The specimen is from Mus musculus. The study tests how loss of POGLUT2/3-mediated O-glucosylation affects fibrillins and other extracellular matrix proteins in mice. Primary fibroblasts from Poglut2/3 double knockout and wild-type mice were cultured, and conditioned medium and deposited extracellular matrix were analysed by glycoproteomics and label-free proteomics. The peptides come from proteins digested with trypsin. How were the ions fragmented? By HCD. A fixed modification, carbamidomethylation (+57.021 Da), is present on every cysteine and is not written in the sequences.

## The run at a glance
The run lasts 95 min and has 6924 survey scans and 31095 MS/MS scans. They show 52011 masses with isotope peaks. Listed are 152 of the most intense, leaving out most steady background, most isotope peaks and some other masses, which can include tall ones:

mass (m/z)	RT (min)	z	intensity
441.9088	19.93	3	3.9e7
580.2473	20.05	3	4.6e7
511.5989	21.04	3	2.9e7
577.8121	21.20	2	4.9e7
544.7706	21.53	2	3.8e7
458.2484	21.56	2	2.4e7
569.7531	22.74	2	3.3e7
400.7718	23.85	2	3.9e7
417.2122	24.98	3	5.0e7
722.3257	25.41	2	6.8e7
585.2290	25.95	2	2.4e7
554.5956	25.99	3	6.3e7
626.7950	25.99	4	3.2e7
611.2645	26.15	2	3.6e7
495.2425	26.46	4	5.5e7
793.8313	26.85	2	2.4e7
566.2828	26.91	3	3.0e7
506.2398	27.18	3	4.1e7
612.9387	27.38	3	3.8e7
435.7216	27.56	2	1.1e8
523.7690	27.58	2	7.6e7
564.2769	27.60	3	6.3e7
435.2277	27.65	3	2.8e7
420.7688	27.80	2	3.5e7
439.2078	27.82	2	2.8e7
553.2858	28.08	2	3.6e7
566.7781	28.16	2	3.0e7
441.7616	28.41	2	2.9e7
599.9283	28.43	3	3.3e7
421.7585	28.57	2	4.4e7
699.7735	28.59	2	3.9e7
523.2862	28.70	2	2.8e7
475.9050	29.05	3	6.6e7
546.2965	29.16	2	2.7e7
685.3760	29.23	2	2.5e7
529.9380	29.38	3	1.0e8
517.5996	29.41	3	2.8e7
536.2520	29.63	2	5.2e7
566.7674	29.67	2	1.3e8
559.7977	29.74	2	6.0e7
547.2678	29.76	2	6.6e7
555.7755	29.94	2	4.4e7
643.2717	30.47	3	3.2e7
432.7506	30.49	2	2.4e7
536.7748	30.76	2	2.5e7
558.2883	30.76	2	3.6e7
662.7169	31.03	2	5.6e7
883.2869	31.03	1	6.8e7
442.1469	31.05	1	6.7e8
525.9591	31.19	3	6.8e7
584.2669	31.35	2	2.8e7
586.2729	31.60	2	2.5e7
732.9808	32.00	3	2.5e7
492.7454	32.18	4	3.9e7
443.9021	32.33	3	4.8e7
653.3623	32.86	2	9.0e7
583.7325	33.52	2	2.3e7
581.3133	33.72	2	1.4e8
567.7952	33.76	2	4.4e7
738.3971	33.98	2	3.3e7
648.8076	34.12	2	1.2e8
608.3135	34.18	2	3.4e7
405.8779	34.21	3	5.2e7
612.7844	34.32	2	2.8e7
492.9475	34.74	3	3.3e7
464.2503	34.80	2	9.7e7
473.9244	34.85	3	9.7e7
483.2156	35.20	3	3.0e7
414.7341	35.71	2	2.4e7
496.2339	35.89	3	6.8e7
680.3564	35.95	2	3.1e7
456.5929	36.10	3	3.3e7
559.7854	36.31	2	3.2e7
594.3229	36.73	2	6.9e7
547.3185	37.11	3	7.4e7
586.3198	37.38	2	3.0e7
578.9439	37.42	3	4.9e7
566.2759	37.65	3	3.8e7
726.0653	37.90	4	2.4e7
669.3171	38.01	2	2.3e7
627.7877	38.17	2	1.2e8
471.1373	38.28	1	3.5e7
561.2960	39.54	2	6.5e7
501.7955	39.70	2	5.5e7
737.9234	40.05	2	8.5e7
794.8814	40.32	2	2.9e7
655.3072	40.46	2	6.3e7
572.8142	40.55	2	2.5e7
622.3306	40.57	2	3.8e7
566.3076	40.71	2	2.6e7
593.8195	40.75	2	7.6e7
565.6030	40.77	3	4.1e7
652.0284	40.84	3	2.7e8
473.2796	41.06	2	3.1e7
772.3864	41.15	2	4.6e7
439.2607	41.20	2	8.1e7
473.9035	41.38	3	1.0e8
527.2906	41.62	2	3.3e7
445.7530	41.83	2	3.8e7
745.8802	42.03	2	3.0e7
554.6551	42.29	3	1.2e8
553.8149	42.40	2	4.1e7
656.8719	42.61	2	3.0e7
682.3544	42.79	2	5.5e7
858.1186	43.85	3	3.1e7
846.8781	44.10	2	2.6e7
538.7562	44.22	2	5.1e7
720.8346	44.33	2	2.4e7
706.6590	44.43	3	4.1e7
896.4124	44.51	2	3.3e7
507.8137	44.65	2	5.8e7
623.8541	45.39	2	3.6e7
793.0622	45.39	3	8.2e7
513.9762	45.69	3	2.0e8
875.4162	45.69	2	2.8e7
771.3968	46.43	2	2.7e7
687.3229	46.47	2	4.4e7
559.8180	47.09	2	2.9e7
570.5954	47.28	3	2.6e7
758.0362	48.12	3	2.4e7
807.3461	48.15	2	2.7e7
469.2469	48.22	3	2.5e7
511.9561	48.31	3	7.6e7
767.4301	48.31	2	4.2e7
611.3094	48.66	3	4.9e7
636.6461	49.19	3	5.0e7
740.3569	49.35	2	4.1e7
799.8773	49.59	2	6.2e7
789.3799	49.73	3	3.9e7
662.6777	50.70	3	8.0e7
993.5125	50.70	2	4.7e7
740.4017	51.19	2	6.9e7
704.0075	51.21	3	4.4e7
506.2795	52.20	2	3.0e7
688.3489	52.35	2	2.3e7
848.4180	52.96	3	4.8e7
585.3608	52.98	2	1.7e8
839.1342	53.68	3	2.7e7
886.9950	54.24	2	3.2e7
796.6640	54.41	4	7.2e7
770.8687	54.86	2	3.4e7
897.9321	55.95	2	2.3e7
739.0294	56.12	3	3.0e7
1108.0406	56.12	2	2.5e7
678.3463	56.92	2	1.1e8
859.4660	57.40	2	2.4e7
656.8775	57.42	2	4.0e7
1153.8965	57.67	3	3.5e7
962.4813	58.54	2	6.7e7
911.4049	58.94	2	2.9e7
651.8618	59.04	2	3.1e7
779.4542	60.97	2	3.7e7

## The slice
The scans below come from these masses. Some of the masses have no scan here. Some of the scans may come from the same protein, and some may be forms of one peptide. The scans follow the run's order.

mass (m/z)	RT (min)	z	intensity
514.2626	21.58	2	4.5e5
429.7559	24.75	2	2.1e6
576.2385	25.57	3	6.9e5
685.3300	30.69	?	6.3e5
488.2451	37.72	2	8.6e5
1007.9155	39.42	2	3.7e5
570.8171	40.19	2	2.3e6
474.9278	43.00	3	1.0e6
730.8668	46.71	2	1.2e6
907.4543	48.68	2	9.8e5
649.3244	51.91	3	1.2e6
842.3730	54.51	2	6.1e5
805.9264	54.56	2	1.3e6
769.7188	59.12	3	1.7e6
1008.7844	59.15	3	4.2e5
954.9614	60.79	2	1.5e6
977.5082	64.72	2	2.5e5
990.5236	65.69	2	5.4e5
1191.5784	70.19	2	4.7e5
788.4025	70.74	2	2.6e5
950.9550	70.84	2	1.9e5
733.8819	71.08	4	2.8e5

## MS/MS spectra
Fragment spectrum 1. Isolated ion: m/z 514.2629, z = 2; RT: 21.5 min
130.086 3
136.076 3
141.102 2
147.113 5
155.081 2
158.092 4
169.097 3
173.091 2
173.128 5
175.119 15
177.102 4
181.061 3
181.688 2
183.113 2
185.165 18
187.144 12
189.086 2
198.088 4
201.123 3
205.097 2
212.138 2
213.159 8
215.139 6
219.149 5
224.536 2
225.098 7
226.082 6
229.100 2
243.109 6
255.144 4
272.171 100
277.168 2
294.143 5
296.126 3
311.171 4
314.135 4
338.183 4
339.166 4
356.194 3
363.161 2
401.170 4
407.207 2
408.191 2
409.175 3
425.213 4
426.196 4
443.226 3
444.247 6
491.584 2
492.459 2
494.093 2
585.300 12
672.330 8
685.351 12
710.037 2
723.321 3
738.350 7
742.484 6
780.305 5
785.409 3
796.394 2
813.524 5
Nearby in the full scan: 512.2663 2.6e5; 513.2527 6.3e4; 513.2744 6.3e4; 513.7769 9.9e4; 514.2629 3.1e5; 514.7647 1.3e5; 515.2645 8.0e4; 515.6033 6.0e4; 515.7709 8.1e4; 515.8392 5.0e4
Peaks accounted for: 175.12 is y1 | 272.17 is y2 | 585.30 is y5 | 672.33 is y6 | 785.41 is y7 | 243.11 is b2 | 356.19 is b3 | 443.23 is b4 | 158.09 is y1-NH3 | 255.14 is y2-NH3 | 225.10 is b2-H2O | 226.08 is b2-NH3 | 338.18 is b3-H2O | 339.17 is b3-NH3 | 425.21 is b4-H2O | 426.20 is b4-NH3 | 738.35 is b7-H2O | 173.13 is int. LS-CO | 183.11 is int. LS-H2O | 201.12 is int. LS | 296.13 is int. PTD-H2O | 314.14 is int. PTD | 401.17 is int. SPTD
ID: QNLSPTDPR
Confidence in the match: 99%
Protein: Cystatin E/M (Cst6, Q9D1B1)

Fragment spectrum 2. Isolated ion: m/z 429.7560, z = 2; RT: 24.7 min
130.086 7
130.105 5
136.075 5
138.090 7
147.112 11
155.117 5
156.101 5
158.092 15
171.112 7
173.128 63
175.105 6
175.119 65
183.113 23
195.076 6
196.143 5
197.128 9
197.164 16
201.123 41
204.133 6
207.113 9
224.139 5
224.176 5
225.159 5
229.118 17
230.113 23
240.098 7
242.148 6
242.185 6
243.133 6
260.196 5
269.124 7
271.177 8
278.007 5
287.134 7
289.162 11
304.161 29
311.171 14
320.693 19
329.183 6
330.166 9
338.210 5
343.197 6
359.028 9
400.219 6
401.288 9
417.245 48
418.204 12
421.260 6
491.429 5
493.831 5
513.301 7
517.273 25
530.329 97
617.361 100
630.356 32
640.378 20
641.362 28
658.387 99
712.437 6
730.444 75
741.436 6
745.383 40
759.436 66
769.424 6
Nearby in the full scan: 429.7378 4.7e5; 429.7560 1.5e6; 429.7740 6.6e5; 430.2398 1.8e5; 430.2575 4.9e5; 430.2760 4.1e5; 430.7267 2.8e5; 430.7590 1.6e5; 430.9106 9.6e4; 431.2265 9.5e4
Peaks accounted for: 175.12 is y1 | 304.16 is y2 | 417.25 is y3 | 530.33 is y4 | 658.39 is y5 | 759.44 is y6 | 201.12 is b2 | 329.18 is b3 | 158.09 is y1-NH3 | 287.13 is y2-NH3 | 400.22 is y3-NH3 | 513.30 is y4-NH3 | 640.38 is y5-H2O | 641.36 is y5-NH3 | 320.69 is y5-H2O^2 | 183.11 is b2-H2O | 311.17 is b3-H2O | 173.13 is a2 | 230.11 is int. TQ | 242.15 is int. QL | 243.13 is int. LE | 343.20 is int. TQL
ID: VTQLLER
Confidence in the match: 99%
Protein: Plectin (Plec, Q9QXS1) (or a close relative)
Probably mixed in: IDIVENR (2+, m/z 429.74): 229.12 is b2 | 289.16 is y2 | 418.20 is y3 | 517.27 is y4 | 630.36 is y5 | 745.38 is y6

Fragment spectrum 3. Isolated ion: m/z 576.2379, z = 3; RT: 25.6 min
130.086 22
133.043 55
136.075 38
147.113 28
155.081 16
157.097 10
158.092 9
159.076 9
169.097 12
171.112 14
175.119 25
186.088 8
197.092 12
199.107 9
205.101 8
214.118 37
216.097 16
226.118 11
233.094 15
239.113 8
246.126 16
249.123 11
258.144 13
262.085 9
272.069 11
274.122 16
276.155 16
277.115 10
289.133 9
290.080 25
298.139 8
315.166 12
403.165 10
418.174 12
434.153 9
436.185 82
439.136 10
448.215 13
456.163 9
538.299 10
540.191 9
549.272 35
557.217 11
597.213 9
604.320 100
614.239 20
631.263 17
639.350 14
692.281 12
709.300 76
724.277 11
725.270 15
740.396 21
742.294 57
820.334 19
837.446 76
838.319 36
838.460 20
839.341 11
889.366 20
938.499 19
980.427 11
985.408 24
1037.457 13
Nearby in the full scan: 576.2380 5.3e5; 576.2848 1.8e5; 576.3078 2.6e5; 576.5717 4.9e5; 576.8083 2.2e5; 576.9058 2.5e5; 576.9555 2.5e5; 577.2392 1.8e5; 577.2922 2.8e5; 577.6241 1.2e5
Peaks accounted for: 147.11 is y1 | 276.16 is y2 | 436.19 is y3 | 549.27 is y4 | 709.30 is y5 | 985.41 is y7 | 456.16 is b4 | 557.22 is b5 | 614.24 is b6 | 742.29 is b7 | 889.37 is b8 | 130.09 is y1-NH3 | 258.14 is y2-H2O | 418.17 is y3-H2O | 692.28 is y5-NH3 | 820.33 is y6-H2O | 724.28 is b7-H2O | 725.27 is b7-NH3 | 133.04 is a1 | 158.09 is int. GQ-CO | 159.08 is int. GT | 186.09 is int. GQ | 239.11 is int. TH | 246.13 is int. CI-CO | 262.09 is int. EC-CO | 272.07 is int. EC-H2O | 274.12 is int. CI | 290.08 is int. EC | 403.17 is int. ECI | 434.15 is int. CIC
ID: CGTHTGQFECICEK
Confidence in the match: 99%
Protein: Sushi, von Willebrand factor type A, EGF and pentraxin domain-containing protein 1 (Svep1, A2AVA0)

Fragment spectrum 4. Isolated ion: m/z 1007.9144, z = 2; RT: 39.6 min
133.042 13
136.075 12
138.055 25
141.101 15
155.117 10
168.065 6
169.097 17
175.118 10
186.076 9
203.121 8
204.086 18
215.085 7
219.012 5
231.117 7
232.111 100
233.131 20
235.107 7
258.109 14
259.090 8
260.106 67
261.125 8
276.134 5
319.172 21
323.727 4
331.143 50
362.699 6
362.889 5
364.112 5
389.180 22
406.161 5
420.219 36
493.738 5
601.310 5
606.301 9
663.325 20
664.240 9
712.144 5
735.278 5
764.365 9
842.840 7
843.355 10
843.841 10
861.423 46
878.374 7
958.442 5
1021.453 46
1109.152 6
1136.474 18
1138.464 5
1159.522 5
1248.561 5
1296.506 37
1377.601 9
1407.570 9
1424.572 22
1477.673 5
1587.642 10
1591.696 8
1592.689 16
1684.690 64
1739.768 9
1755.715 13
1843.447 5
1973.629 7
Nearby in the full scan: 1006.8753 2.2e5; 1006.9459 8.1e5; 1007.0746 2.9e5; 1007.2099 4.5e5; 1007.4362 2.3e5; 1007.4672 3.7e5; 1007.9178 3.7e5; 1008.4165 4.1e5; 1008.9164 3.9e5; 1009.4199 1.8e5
Peaks accounted for: 175.12 is y1 | 319.17 is y3 | 420.22 is y4 | 606.30 is y5 | 663.33 is y6 | 764.37 is y7 | 861.42 is y8 | 1021.45 is y9 | 1136.47 is y10 | 1296.51 is y11 | 1424.57 is y12 | 1587.64 is y13 | 1684.69 is y14 | 842.84 is y14^2 | 1755.72 is y15 | 878.37 is y15^2 | 260.11 is b2 | 331.14 is b3 | 133.04 is a1 | 232.11 is a2 | 141.10 is int. AP-CO | 169.10 is int. AP | 261.13 is int. PY | 389.18 is int. PYQ | 664.24 is int. PYQCD | 136.08 is Y immonium
ID: CVAPYQCDCPTGWTGSR
Confidence in the match: 99%
Protein: Sushi, von Willebrand factor type A, EGF and pentraxin domain-containing protein 1 (Svep1, A2AVA0)

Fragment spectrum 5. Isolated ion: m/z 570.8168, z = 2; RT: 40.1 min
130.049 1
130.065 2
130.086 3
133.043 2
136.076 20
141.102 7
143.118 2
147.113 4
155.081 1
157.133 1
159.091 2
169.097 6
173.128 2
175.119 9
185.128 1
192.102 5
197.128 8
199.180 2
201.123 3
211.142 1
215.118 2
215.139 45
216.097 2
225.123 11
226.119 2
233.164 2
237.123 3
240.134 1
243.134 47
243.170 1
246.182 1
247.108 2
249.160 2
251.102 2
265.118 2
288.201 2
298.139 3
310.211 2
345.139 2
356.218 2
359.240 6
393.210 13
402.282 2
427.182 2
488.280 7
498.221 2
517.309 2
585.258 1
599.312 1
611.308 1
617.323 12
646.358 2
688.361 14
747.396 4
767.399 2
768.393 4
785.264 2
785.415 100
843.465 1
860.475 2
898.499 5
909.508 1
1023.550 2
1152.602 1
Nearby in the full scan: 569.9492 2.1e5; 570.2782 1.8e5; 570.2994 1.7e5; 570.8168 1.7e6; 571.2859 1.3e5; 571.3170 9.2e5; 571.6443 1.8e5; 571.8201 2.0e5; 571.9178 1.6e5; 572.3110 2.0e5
Peaks accounted for: 175.12 is y1 | 288.20 is y2 | 359.24 is y3 | 488.28 is y4 | 617.32 is y5 | 688.36 is y6 | 785.42 is y7 | 393.21 is y7^2 | 898.50 is y8 | 243.13 is b2 | 356.22 is b3 | 599.31 is y5-H2O | 767.40 is y7-H2O | 768.39 is y7-NH3 | 225.12 is b2-H2O | 215.14 is a2 | 141.10 is int. PA-CO | 157.13 is int. AL-CO | 169.10 is int. PA | 185.13 is int. AL | 211.14 is int. IP | 298.14 is int. PAE | 427.18 is int. PAEE | 498.22 is int. PAEEA
ID: ELIPAEEALR
Confidence in the match: 99%
Protein: Plectin (Plec, Q9QXS1)

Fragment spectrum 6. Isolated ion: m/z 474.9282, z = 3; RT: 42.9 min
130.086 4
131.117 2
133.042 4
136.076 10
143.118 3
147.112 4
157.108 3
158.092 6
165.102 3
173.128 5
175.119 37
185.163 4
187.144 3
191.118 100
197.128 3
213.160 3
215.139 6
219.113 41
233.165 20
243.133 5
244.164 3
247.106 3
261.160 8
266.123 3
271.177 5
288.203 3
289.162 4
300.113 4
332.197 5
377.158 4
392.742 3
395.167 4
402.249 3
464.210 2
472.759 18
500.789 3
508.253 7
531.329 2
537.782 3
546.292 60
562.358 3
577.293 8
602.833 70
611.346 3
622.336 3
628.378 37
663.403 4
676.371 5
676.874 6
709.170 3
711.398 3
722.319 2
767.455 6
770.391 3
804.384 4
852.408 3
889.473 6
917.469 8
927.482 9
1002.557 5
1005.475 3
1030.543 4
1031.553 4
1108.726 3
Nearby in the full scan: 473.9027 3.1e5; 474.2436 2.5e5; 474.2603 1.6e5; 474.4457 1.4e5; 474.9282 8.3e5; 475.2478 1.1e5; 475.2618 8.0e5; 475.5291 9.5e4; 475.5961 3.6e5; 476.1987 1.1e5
Peaks accounted for: 175.12 is y1 | 288.20 is y2 | 531.33 is y5 | 628.38 is y6 | 392.74 is y7^2 | 472.76 is y8^2 | 546.29 is y9^2 | 602.83 is y10^2 | 676.37 is y11^2 | 219.11 is b2 | 332.20 is b3 | 157.11 is y1-H2O | 158.09 is y1-NH3 | 271.18 is y2-NH3 | 611.35 is y6-NH3 | 767.46 is y7-NH3 | 927.48 is y8-NH3 | 537.78 is y9-NH3^2 | 191.12 is a2 | 185.16 is int. VL-CO | 213.16 is int. VL | 233.17 is int. FL-CO | 261.16 is int. FL | 464.21 is int. FCR | 577.29 is int. LFCR | 133.04 is C(cam) immonium | 676.87 is y11^2+i
ID: AFLFCRPGSVLR
Confidence in the match: 99%
Protein: Sushi, von Willebrand factor type A, EGF and pentraxin domain-containing protein 1 (Svep1, A2AVA0)

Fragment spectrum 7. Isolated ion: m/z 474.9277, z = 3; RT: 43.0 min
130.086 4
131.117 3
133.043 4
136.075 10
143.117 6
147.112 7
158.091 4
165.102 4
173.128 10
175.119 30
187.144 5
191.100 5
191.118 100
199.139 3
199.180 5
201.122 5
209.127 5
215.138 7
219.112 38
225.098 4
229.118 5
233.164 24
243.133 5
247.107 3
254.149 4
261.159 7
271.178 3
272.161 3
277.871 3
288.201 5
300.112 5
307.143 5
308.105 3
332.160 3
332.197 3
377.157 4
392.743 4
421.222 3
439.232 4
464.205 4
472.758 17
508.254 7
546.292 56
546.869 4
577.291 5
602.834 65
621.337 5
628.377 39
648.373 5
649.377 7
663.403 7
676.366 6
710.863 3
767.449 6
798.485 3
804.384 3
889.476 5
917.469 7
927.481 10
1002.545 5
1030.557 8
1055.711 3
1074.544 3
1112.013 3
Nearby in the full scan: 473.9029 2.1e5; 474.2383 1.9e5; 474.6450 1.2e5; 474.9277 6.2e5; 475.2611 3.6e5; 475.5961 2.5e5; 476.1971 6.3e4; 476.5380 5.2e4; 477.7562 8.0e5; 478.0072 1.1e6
The same precursor as scan 6 and at about the same time. Recurring here: that scan's y1, y2, y6, y7^2, y8^2, y9^2, y10^2 and y11^2.
Peaks accounted for: 175.12 is y1 | 288.20 is y2 | 628.38 is y6 | 392.74 is y7^2 | 472.76 is y8^2 | 546.29 is y9^2 | 602.83 is y10^2 | 676.37 is y11^2 | 219.11 is b2 | 332.20 is b3 | 158.09 is y1-NH3 | 271.18 is y2-NH3 | 767.45 is y7-NH3 | 927.48 is y8-NH3 | 1074.54 is y9-NH3 | 191.12 is a2 | 233.16 is int. FL-CO | 261.16 is int. FL | 308.11 is int. FC | 464.21 is int. FCR | 577.29 is int. LFCR | 133.04 is C(cam) immonium
ID: AFLFCRPGSVLR
Confidence in the match: 99%
Protein: Sushi, von Willebrand factor type A, EGF and pentraxin domain-containing protein 1 (Svep1, A2AVA0)

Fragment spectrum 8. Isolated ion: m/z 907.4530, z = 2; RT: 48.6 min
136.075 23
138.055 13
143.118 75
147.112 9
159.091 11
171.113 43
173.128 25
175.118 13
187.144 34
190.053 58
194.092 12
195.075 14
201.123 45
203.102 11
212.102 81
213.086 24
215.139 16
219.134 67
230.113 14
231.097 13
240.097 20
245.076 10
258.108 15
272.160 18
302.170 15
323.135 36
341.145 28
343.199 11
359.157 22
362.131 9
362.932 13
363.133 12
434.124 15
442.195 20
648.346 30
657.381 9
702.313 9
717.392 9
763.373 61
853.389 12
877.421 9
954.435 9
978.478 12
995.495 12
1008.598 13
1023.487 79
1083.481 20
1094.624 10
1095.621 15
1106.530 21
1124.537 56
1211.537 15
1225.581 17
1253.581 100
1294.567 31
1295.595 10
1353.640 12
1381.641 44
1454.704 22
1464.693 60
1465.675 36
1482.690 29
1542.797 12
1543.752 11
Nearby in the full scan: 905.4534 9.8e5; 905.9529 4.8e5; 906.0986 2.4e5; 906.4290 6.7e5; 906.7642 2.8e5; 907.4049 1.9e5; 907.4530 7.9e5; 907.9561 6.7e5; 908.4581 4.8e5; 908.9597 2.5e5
Peaks accounted for: 219.13 is y2 | 171.11 is b2 | 272.16 is b3 | 648.35 is b6 | 763.37 is b7 | 1023.49 is b9 | 1124.54 is b10 | 1253.58 is b11 | 1381.64 is b12 | 1482.69 is b13 | 201.12 is y2-H2O | 1106.53 is b10-H2O | 1465.68 is b13-NH3 | 143.12 is a2 | 995.50 is a9 | 1225.58 is a11 | 1353.64 is a12 | 187.14 is int. TI-CO | 203.10 is int. TE-CO | 212.10 is int. QT-H2O | 213.09 is int. DP | 215.14 is int. TI | 230.11 is int. QT | 231.10 is int. TE | 240.10 is int. EQ-H2O | 258.11 is int. EQ | 302.17 is int. TIS | 341.15 is int. TEQ-H2O | 343.20 is int. QTI | 359.16 is int. TEQ | 136.08 is Y immonium
ID: AVTGYRDPYTEQTISL
Confidence in the match: 99%
Protein: Plectin (Plec, Q9QXS1)

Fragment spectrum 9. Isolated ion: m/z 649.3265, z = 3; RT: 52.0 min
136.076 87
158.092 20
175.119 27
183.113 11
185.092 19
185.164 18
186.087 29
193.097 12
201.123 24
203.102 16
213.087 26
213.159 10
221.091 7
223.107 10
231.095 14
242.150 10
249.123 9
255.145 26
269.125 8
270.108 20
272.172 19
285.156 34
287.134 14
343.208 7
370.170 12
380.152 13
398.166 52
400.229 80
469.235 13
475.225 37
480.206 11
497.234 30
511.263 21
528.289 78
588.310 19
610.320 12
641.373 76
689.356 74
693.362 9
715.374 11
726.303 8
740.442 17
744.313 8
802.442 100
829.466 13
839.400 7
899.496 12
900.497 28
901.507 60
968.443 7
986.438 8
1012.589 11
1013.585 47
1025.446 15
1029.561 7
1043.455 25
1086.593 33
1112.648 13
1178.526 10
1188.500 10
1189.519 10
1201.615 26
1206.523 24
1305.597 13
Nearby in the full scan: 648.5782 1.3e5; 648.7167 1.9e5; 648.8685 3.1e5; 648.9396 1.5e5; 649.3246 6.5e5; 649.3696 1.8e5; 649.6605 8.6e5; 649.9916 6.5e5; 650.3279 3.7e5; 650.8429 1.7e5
Peaks accounted for: 175.12 is y1 | 272.17 is y2 | 343.21 is y3 | 400.23 is y4 | 528.29 is y5 | 641.37 is y6 | 740.44 is y7 | 744.31 is b6 | 986.44 is b8 | 1043.46 is b9 | 1206.52 is b10 | 1305.60 is b11 | 158.09 is y1-NH3 | 255.15 is y2-NH3 | 511.26 is y5-NH3 | 726.30 is b6-H2O | 1025.45 is b9-H2O | 201.12 is a2 | 1178.53 is a10 | 136.08 is Y immonium
ID: EVAFHCLEGYVLQGAPR
Confidence in the match: 99%
Protein: Sushi, von Willebrand factor type A, EGF and pentraxin domain-containing protein 1 (Svep1, A2AVA0)

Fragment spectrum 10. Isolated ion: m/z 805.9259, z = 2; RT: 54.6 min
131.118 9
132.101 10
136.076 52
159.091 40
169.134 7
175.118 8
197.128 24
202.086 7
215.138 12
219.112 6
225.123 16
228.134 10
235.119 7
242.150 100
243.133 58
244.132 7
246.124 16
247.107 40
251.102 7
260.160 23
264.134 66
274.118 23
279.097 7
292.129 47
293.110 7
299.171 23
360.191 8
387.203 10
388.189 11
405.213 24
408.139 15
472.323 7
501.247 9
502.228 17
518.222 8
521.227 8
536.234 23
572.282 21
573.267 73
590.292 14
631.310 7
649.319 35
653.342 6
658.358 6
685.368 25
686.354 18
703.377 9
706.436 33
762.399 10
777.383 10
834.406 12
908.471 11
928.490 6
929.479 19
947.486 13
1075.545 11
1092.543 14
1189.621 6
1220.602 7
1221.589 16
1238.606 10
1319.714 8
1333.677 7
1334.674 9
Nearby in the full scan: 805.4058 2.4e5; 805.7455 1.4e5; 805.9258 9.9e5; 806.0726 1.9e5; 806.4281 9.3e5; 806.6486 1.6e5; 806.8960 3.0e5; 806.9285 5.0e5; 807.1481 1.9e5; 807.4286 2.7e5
Peaks accounted for: 132.10 is y1 | 260.16 is y2 | 908.47 is y7 | 1319.71 is y11 | 292.13 is b2 | 405.21 is b3 | 590.29 is b5 | 703.38 is b6 | 1238.61 is b10 | 242.15 is y2-H2O | 243.13 is y2-NH3 | 274.12 is b2-H2O | 387.20 is b3-H2O | 388.19 is b3-NH3 | 501.25 is b4-H2O | 502.23 is b4-NH3 | 572.28 is b5-H2O | 573.27 is b5-NH3 | 685.37 is b6-H2O | 686.35 is b6-NH3 | 928.49 is b8-H2O | 929.48 is b8-NH3 | 1092.54 is b9-NH3 | 1220.60 is b10-H2O | 1333.68 is b11-H2O | 264.13 is a2 | 228.13 is int. IN | 251.10 is int. DY-CO | 279.10 is int. DY | 299.17 is int. INA | 408.14 is int. DYE | 521.23 is int. DYEL | 536.23 is int. KDYE | 136.08 is Y immonium | 1334.67 is b11-H2O+i
ID: QYINAIKDYELQL
Confidence in the match: 99%
Protein: Plectin (Plec, Q9QXS1)

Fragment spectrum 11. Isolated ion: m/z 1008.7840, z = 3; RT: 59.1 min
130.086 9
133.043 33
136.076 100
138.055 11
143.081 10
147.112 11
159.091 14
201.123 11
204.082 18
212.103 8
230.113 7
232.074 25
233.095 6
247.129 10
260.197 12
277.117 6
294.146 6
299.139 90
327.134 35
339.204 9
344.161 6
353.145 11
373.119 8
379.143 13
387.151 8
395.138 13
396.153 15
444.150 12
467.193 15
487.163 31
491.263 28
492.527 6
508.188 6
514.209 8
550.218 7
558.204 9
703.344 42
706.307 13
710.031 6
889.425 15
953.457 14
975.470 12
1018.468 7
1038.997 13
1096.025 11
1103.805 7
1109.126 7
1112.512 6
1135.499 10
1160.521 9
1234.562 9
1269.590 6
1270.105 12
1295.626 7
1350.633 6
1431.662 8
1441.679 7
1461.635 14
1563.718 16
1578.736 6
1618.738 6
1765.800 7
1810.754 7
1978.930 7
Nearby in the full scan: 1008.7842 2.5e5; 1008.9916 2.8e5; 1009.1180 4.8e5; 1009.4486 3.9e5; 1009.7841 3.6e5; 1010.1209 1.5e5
Peaks accounted for: 147.11 is y1 | 260.20 is y2 | 491.26 is y4 | 703.34 is y6 | 889.43 is y7 | 1018.47 is y8 | 1563.72 is y13 | 953.46 is y15^2 | 1096.03 is y18^2 | 1160.52 is y19^2 | 1269.59 is y21^2 | 327.13 is b2 | 487.16 is b3 | 558.20 is b4 | 1461.64 is b11 | 130.09 is y1-NH3 | 299.14 is a2 | 204.08 is int. CA-CO | 232.07 is int. CA | 277.12 is int. FE | 373.12 is int. PDC | 379.14 is int. CAF | 395.14 is int. YCA | 508.19 is int. CAFE | 133.04 is C(cam) immonium | 136.08 is Y immonium | 159.09 is W immonium
ID: YYCAFEDGIWRPPYSTEWPDCAIK
Confidence in the match: 99%
Protein: Sushi, von Willebrand factor type A, EGF and pentraxin domain-containing protein 1 (Svep1, A2AVA0)

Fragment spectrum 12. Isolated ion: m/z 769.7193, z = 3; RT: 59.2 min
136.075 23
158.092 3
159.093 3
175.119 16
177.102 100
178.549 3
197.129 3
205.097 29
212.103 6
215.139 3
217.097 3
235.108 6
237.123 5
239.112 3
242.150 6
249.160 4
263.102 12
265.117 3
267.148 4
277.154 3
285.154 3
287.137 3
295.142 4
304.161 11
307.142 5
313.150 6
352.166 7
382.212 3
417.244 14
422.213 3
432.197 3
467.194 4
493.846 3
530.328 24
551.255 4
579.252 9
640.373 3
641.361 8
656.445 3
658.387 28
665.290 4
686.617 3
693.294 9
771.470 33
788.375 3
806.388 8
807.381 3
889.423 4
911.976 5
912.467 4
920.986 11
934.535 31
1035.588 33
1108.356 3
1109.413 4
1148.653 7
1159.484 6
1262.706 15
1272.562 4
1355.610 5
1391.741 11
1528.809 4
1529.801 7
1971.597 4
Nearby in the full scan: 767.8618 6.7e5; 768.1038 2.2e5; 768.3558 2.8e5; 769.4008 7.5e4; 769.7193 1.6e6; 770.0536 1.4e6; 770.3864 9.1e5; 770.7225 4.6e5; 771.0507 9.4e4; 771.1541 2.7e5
Peaks accounted for: 175.12 is y1 | 304.16 is y2 | 417.24 is y3 | 530.33 is y4 | 658.39 is y5 | 771.47 is y6 | 934.54 is y7 | 1035.59 is y8 | 1148.65 is y9 | 1262.71 is y10 | 1391.74 is y11 | 1528.81 is y12 | 920.99 is y15^2 | 205.10 is b2 | 352.17 is b3 | 467.19 is b4 | 1159.48 is b10 | 1272.56 is b11 | 158.09 is y1-NH3 | 287.14 is y2-NH3 | 640.37 is y5-H2O | 641.36 is y5-NH3 | 911.98 is y15-H2O^2 | 912.47 is y15-NH3^2 | 1355.61 is b12-H2O | 177.10 is a2 | 197.13 is int. LT-H2O | 212.10 is int. PN | 215.14 is int. LT | 235.11 is int. FD-CO | 237.12 is int. TY-CO | 239.11 is int. TH | 242.15 is int. LQ | 249.16 is int. YL-CO | 263.10 is int. FD | 265.12 is int. TY | 267.15 is int. FF-CO | 277.15 is int. YL | 295.14 is int. FF | 313.15 is int. PNT | 579.25 is int. PNTHE | 693.29 is int. PNTHEN | 136.08 is Y immonium
ID: GFFDPNTHENLTYLQLLER
Confidence in the match: 99%
Protein: Plectin (Plec, Q9QXS1) (or a close relative)

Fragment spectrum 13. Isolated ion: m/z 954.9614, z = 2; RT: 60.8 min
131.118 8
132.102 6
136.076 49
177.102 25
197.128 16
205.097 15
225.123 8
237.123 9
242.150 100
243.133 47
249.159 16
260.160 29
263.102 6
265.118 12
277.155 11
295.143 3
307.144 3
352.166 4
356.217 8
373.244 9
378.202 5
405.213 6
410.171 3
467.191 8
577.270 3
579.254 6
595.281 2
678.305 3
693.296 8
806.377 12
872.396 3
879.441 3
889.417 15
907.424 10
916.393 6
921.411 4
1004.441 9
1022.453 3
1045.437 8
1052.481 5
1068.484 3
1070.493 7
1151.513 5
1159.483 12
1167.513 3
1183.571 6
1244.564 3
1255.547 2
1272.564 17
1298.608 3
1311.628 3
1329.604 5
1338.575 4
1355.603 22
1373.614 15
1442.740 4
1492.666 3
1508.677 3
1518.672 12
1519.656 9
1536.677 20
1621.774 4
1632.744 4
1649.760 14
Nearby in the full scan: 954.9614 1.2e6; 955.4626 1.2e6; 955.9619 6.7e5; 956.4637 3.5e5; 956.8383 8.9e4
Against scan 12, the neutral mass is about 398.23 Da lighter. Recurring here: scan 12's b2, b3, b4, b10 and b11. Shifted by that mass: scan 12's y4 to 132.10 (y1 here), y5 to 260.16 (y2 here), y6 to 373.24 (y3 here).
Peaks accounted for: 132.10 is y1 | 260.16 is y2 | 373.24 is y3 | 205.10 is b2 | 352.17 is b3 | 467.19 is b4 | 916.39 is b8 | 1045.44 is b9 | 1159.48 is b10 | 1272.56 is b11 | 1373.61 is b12 | 1536.68 is b13 | 1649.76 is b14 | 889.42 is b15^2 | 242.15 is y2-H2O | 243.13 is y2-NH3 | 356.22 is y3-NH3 | 1255.55 is b11-NH3 | 1355.60 is b12-H2O | 678.31 is b12-H2O^2 | 1518.67 is b13-H2O | 1519.66 is b13-NH3 | 1632.74 is b14-NH3 | 177.10 is a2 | 1244.56 is a11 | 1508.68 is a13 | 1621.77 is a14 | 237.12 is int. TY-CO | 249.16 is int. YL-CO | 263.10 is int. FD | 265.12 is int. TY | 277.16 is int. YL | 295.14 is int. FF | 378.20 is int. LTY | 405.21 is int. YLQ | 410.17 is int. FFD | 579.25 is int. PNTHE | 693.30 is int. PNTHEN | 136.08 is Y immonium
ID: GFFDPNTHENLTYLQL
Confidence in the match: 99%
Protein: Plectin (Plec, Q9QXS1) (or a close relative)

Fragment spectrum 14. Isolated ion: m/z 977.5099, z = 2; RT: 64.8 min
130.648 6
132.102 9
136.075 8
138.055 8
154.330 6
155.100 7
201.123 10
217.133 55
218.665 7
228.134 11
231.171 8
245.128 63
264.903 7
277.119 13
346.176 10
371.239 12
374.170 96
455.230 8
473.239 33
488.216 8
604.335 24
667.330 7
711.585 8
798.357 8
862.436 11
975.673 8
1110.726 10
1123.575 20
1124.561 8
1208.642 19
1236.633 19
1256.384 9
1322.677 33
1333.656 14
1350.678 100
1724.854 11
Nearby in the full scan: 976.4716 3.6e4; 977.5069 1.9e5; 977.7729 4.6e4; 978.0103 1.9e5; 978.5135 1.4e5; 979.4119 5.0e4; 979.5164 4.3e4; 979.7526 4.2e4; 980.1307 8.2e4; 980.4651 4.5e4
Peaks accounted for: 132.10 is y1 | 231.17 is y2 | 604.34 is y5 | 371.24 is b3 | 862.44 is b8 | 1236.63 is b11 | 1350.68 is b12 | 1333.66 is b12-NH3 | 667.33 is b12-NH3^2 | 1208.64 is a11 | 1322.68 is a12 | 374.17 is int. PFE | 473.24 is int. PFEV | 488.22 is int. NPFE | 136.08 is Y immonium
ID: LTRPGSSYFNLNPFEVL
Confidence in the match: 90%
Protein: DnaJ homolog subfamily C member 8 (Dnajc8, Q6NZB0)

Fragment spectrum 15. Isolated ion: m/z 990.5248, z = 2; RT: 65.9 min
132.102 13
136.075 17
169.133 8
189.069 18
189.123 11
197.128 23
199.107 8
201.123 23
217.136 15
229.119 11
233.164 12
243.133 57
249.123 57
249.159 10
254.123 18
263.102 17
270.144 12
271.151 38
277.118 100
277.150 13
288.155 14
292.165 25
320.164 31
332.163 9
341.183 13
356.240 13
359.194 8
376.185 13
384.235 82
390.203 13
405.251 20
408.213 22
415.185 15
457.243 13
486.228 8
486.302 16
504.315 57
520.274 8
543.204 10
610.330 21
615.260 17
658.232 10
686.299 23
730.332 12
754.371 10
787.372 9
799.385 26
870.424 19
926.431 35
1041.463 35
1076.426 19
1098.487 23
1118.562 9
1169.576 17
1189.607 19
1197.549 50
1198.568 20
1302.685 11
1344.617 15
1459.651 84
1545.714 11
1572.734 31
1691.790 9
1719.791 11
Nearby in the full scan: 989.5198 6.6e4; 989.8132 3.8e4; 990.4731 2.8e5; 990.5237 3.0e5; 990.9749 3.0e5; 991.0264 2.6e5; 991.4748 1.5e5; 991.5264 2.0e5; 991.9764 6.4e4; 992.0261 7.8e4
Peaks accounted for: 132.10 is y1 | 189.12 is y2 | 320.16 is y3 | 520.27 is y5 | 277.15 is b2 | 405.25 is b3 | 504.32 is b4 | 1118.56 is b10 | 1189.61 is b11 | 1302.69 is b12 | 486.30 is b4-H2O | 249.16 is a2 | 136.08 is Y immonium
ID: IYKVPSTEAEALASSLMGL
Confidence in the match: 99%
Protein: Rab GDP dissociation inhibitor beta (Gdi2, Q61598)

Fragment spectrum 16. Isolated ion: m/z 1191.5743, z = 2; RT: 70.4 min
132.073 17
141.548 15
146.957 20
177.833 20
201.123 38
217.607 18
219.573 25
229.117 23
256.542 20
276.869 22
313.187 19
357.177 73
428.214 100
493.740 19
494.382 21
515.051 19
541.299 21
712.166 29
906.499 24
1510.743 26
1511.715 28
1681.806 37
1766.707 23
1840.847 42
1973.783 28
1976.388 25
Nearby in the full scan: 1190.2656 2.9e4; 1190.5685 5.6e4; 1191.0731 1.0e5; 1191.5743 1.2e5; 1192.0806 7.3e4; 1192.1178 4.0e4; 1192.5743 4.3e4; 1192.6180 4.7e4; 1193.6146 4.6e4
Peaks accounted for: no ion series assigned
ID: unassigned

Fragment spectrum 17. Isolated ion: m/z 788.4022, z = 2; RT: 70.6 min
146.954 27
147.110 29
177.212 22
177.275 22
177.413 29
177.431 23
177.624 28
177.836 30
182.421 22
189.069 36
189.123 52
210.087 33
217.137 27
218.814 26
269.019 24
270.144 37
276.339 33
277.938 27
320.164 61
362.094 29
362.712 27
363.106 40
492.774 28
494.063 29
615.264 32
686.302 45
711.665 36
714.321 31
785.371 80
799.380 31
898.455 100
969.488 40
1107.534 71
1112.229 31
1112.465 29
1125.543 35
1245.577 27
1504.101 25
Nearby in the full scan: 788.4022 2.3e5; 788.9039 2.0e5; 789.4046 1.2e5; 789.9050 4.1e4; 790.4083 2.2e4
Relative to scan 15, this peptide measures about 404.25 Da lighter. The peaks in common include that scan's y2 and y3. Shifted by that mass: that scan's b10 to 714.32 (b7 here), b11 to 785.37 (b8 here), b12 to 898.46 (b9 here).
Peaks accounted for: 189.12 is y2 | 320.16 is y3 | 714.32 is b7 | 785.37 is b8 | 898.46 is b9 | 969.49 is b10 | 1125.54 is b12-H2O | 615.26 is int. PSTEAE
ID: VPSTEAEALASSLMGL
Confidence in the match: 90%
Protein: Rab GDP dissociation inhibitor beta (Gdi2, Q61598)

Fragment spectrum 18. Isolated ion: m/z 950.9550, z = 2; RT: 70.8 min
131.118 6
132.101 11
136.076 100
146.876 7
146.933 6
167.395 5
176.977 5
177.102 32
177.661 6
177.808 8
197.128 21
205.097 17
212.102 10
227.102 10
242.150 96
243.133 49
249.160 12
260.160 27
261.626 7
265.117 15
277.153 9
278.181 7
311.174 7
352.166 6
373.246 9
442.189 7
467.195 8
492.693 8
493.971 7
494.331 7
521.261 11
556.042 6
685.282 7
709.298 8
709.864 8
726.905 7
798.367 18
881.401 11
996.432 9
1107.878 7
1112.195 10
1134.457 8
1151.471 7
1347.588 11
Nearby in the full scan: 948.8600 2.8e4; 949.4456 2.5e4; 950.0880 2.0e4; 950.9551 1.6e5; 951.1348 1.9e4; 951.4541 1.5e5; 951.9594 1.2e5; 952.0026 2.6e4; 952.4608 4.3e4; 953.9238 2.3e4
Peaks accounted for: 132.10 is y1 | 260.16 is y2 | 373.25 is y3 | 205.10 is b2 | 352.17 is b3 | 467.20 is b4 | 1151.47 is b10 | 242.15 is y2-H2O | 243.13 is y2-NH3 | 1134.46 is b10-NH3 | 1347.59 is b12-H2O | 177.10 is a2 | 212.10 is int. PN | 249.16 is int. YL-CO | 265.12 is int. TY | 277.15 is int. YL | 685.28 is int. PNTEEN | 136.08 is Y immonium
ID: GFFDPNTEENLTYLQL
Confidence in the match: 90%
Protein: Plectin (Plec, Q9QXS1) (or a close relative)

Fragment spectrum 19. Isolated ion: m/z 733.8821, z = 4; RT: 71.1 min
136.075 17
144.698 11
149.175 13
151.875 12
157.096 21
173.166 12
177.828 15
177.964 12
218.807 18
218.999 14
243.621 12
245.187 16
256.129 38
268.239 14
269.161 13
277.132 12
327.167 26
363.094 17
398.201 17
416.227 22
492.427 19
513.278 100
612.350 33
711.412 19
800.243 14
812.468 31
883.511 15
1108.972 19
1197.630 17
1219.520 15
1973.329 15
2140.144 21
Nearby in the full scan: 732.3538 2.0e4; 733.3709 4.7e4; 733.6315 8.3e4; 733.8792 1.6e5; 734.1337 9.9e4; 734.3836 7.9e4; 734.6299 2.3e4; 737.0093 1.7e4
Peaks accounted for: no ion series assigned
ID: no peptide assigned

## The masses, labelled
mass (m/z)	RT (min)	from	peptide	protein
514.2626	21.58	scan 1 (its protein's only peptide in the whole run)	QNLSPTDPR	Cst6 (rests on one peptide)
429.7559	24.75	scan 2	VTQLLER	Plec (or a close relative)
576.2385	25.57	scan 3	CGTHTGQFECICEK	Svep1
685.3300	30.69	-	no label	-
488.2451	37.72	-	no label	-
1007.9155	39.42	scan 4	CVAPYQCDCPTGWTGSR	Svep1
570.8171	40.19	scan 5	ELIPAEEALR	Plec
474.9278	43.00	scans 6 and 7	AFLFCRPGSVLR	Svep1
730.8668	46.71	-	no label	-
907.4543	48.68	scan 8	AVTGYRDPYTEQTISL	Plec
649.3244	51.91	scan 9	EVAFHCLEGYVLQGAPR	Svep1
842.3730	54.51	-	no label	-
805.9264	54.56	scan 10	QYINAIKDYELQL	Plec
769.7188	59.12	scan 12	GFFDPNTHENLTYLQLLER	Plec (or a close relative)
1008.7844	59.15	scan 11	YYCAFEDGIWRPPYSTEWPDCAIK	Svep1
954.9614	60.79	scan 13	GFFDPNTHENLTYLQL	Plec (or a close relative)
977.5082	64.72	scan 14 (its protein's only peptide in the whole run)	LTRPGSSYFNLNPFEVL	Dnajc8 (rests on one peptide)
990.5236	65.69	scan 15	IYKVPSTEAEALASSLMGL	Gdi2
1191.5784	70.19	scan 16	no label	-
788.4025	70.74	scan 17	VPSTEAEALASSLMGL	Gdi2
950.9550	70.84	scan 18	GFFDPNTEENLTYLQL	Plec (or a close relative)
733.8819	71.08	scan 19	no label	-

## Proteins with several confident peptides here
- Scans 2, 5, 8, 10, 12, 13 and 18: 7 peptides of Plectin (Plec, Q9QXS1). These scans cover residues 1326-1332, 1419-1431, 2996-3014, 3911-3926, 3933-3942 and 4233-4248 of its 4691 residues. 4 of the peptides could also come from a close relative.
- Scans 3, 4, 6, 7, 9 and 11: 5 peptides of Sushi, von Willebrand factor type A, EGF and pentraxin domain-containing protein 1 (Svep1, A2AVA0). These scans cover residues 297-310, 767-790, 983-994, 2909-2925 and 3510-3526 of its 3567 residues.
- Scans 15 and 17: 2 peptides of Rab GDP dissociation inhibitor beta (Gdi2, Q61598). These scans cover residues 116-134 of its 445 residues.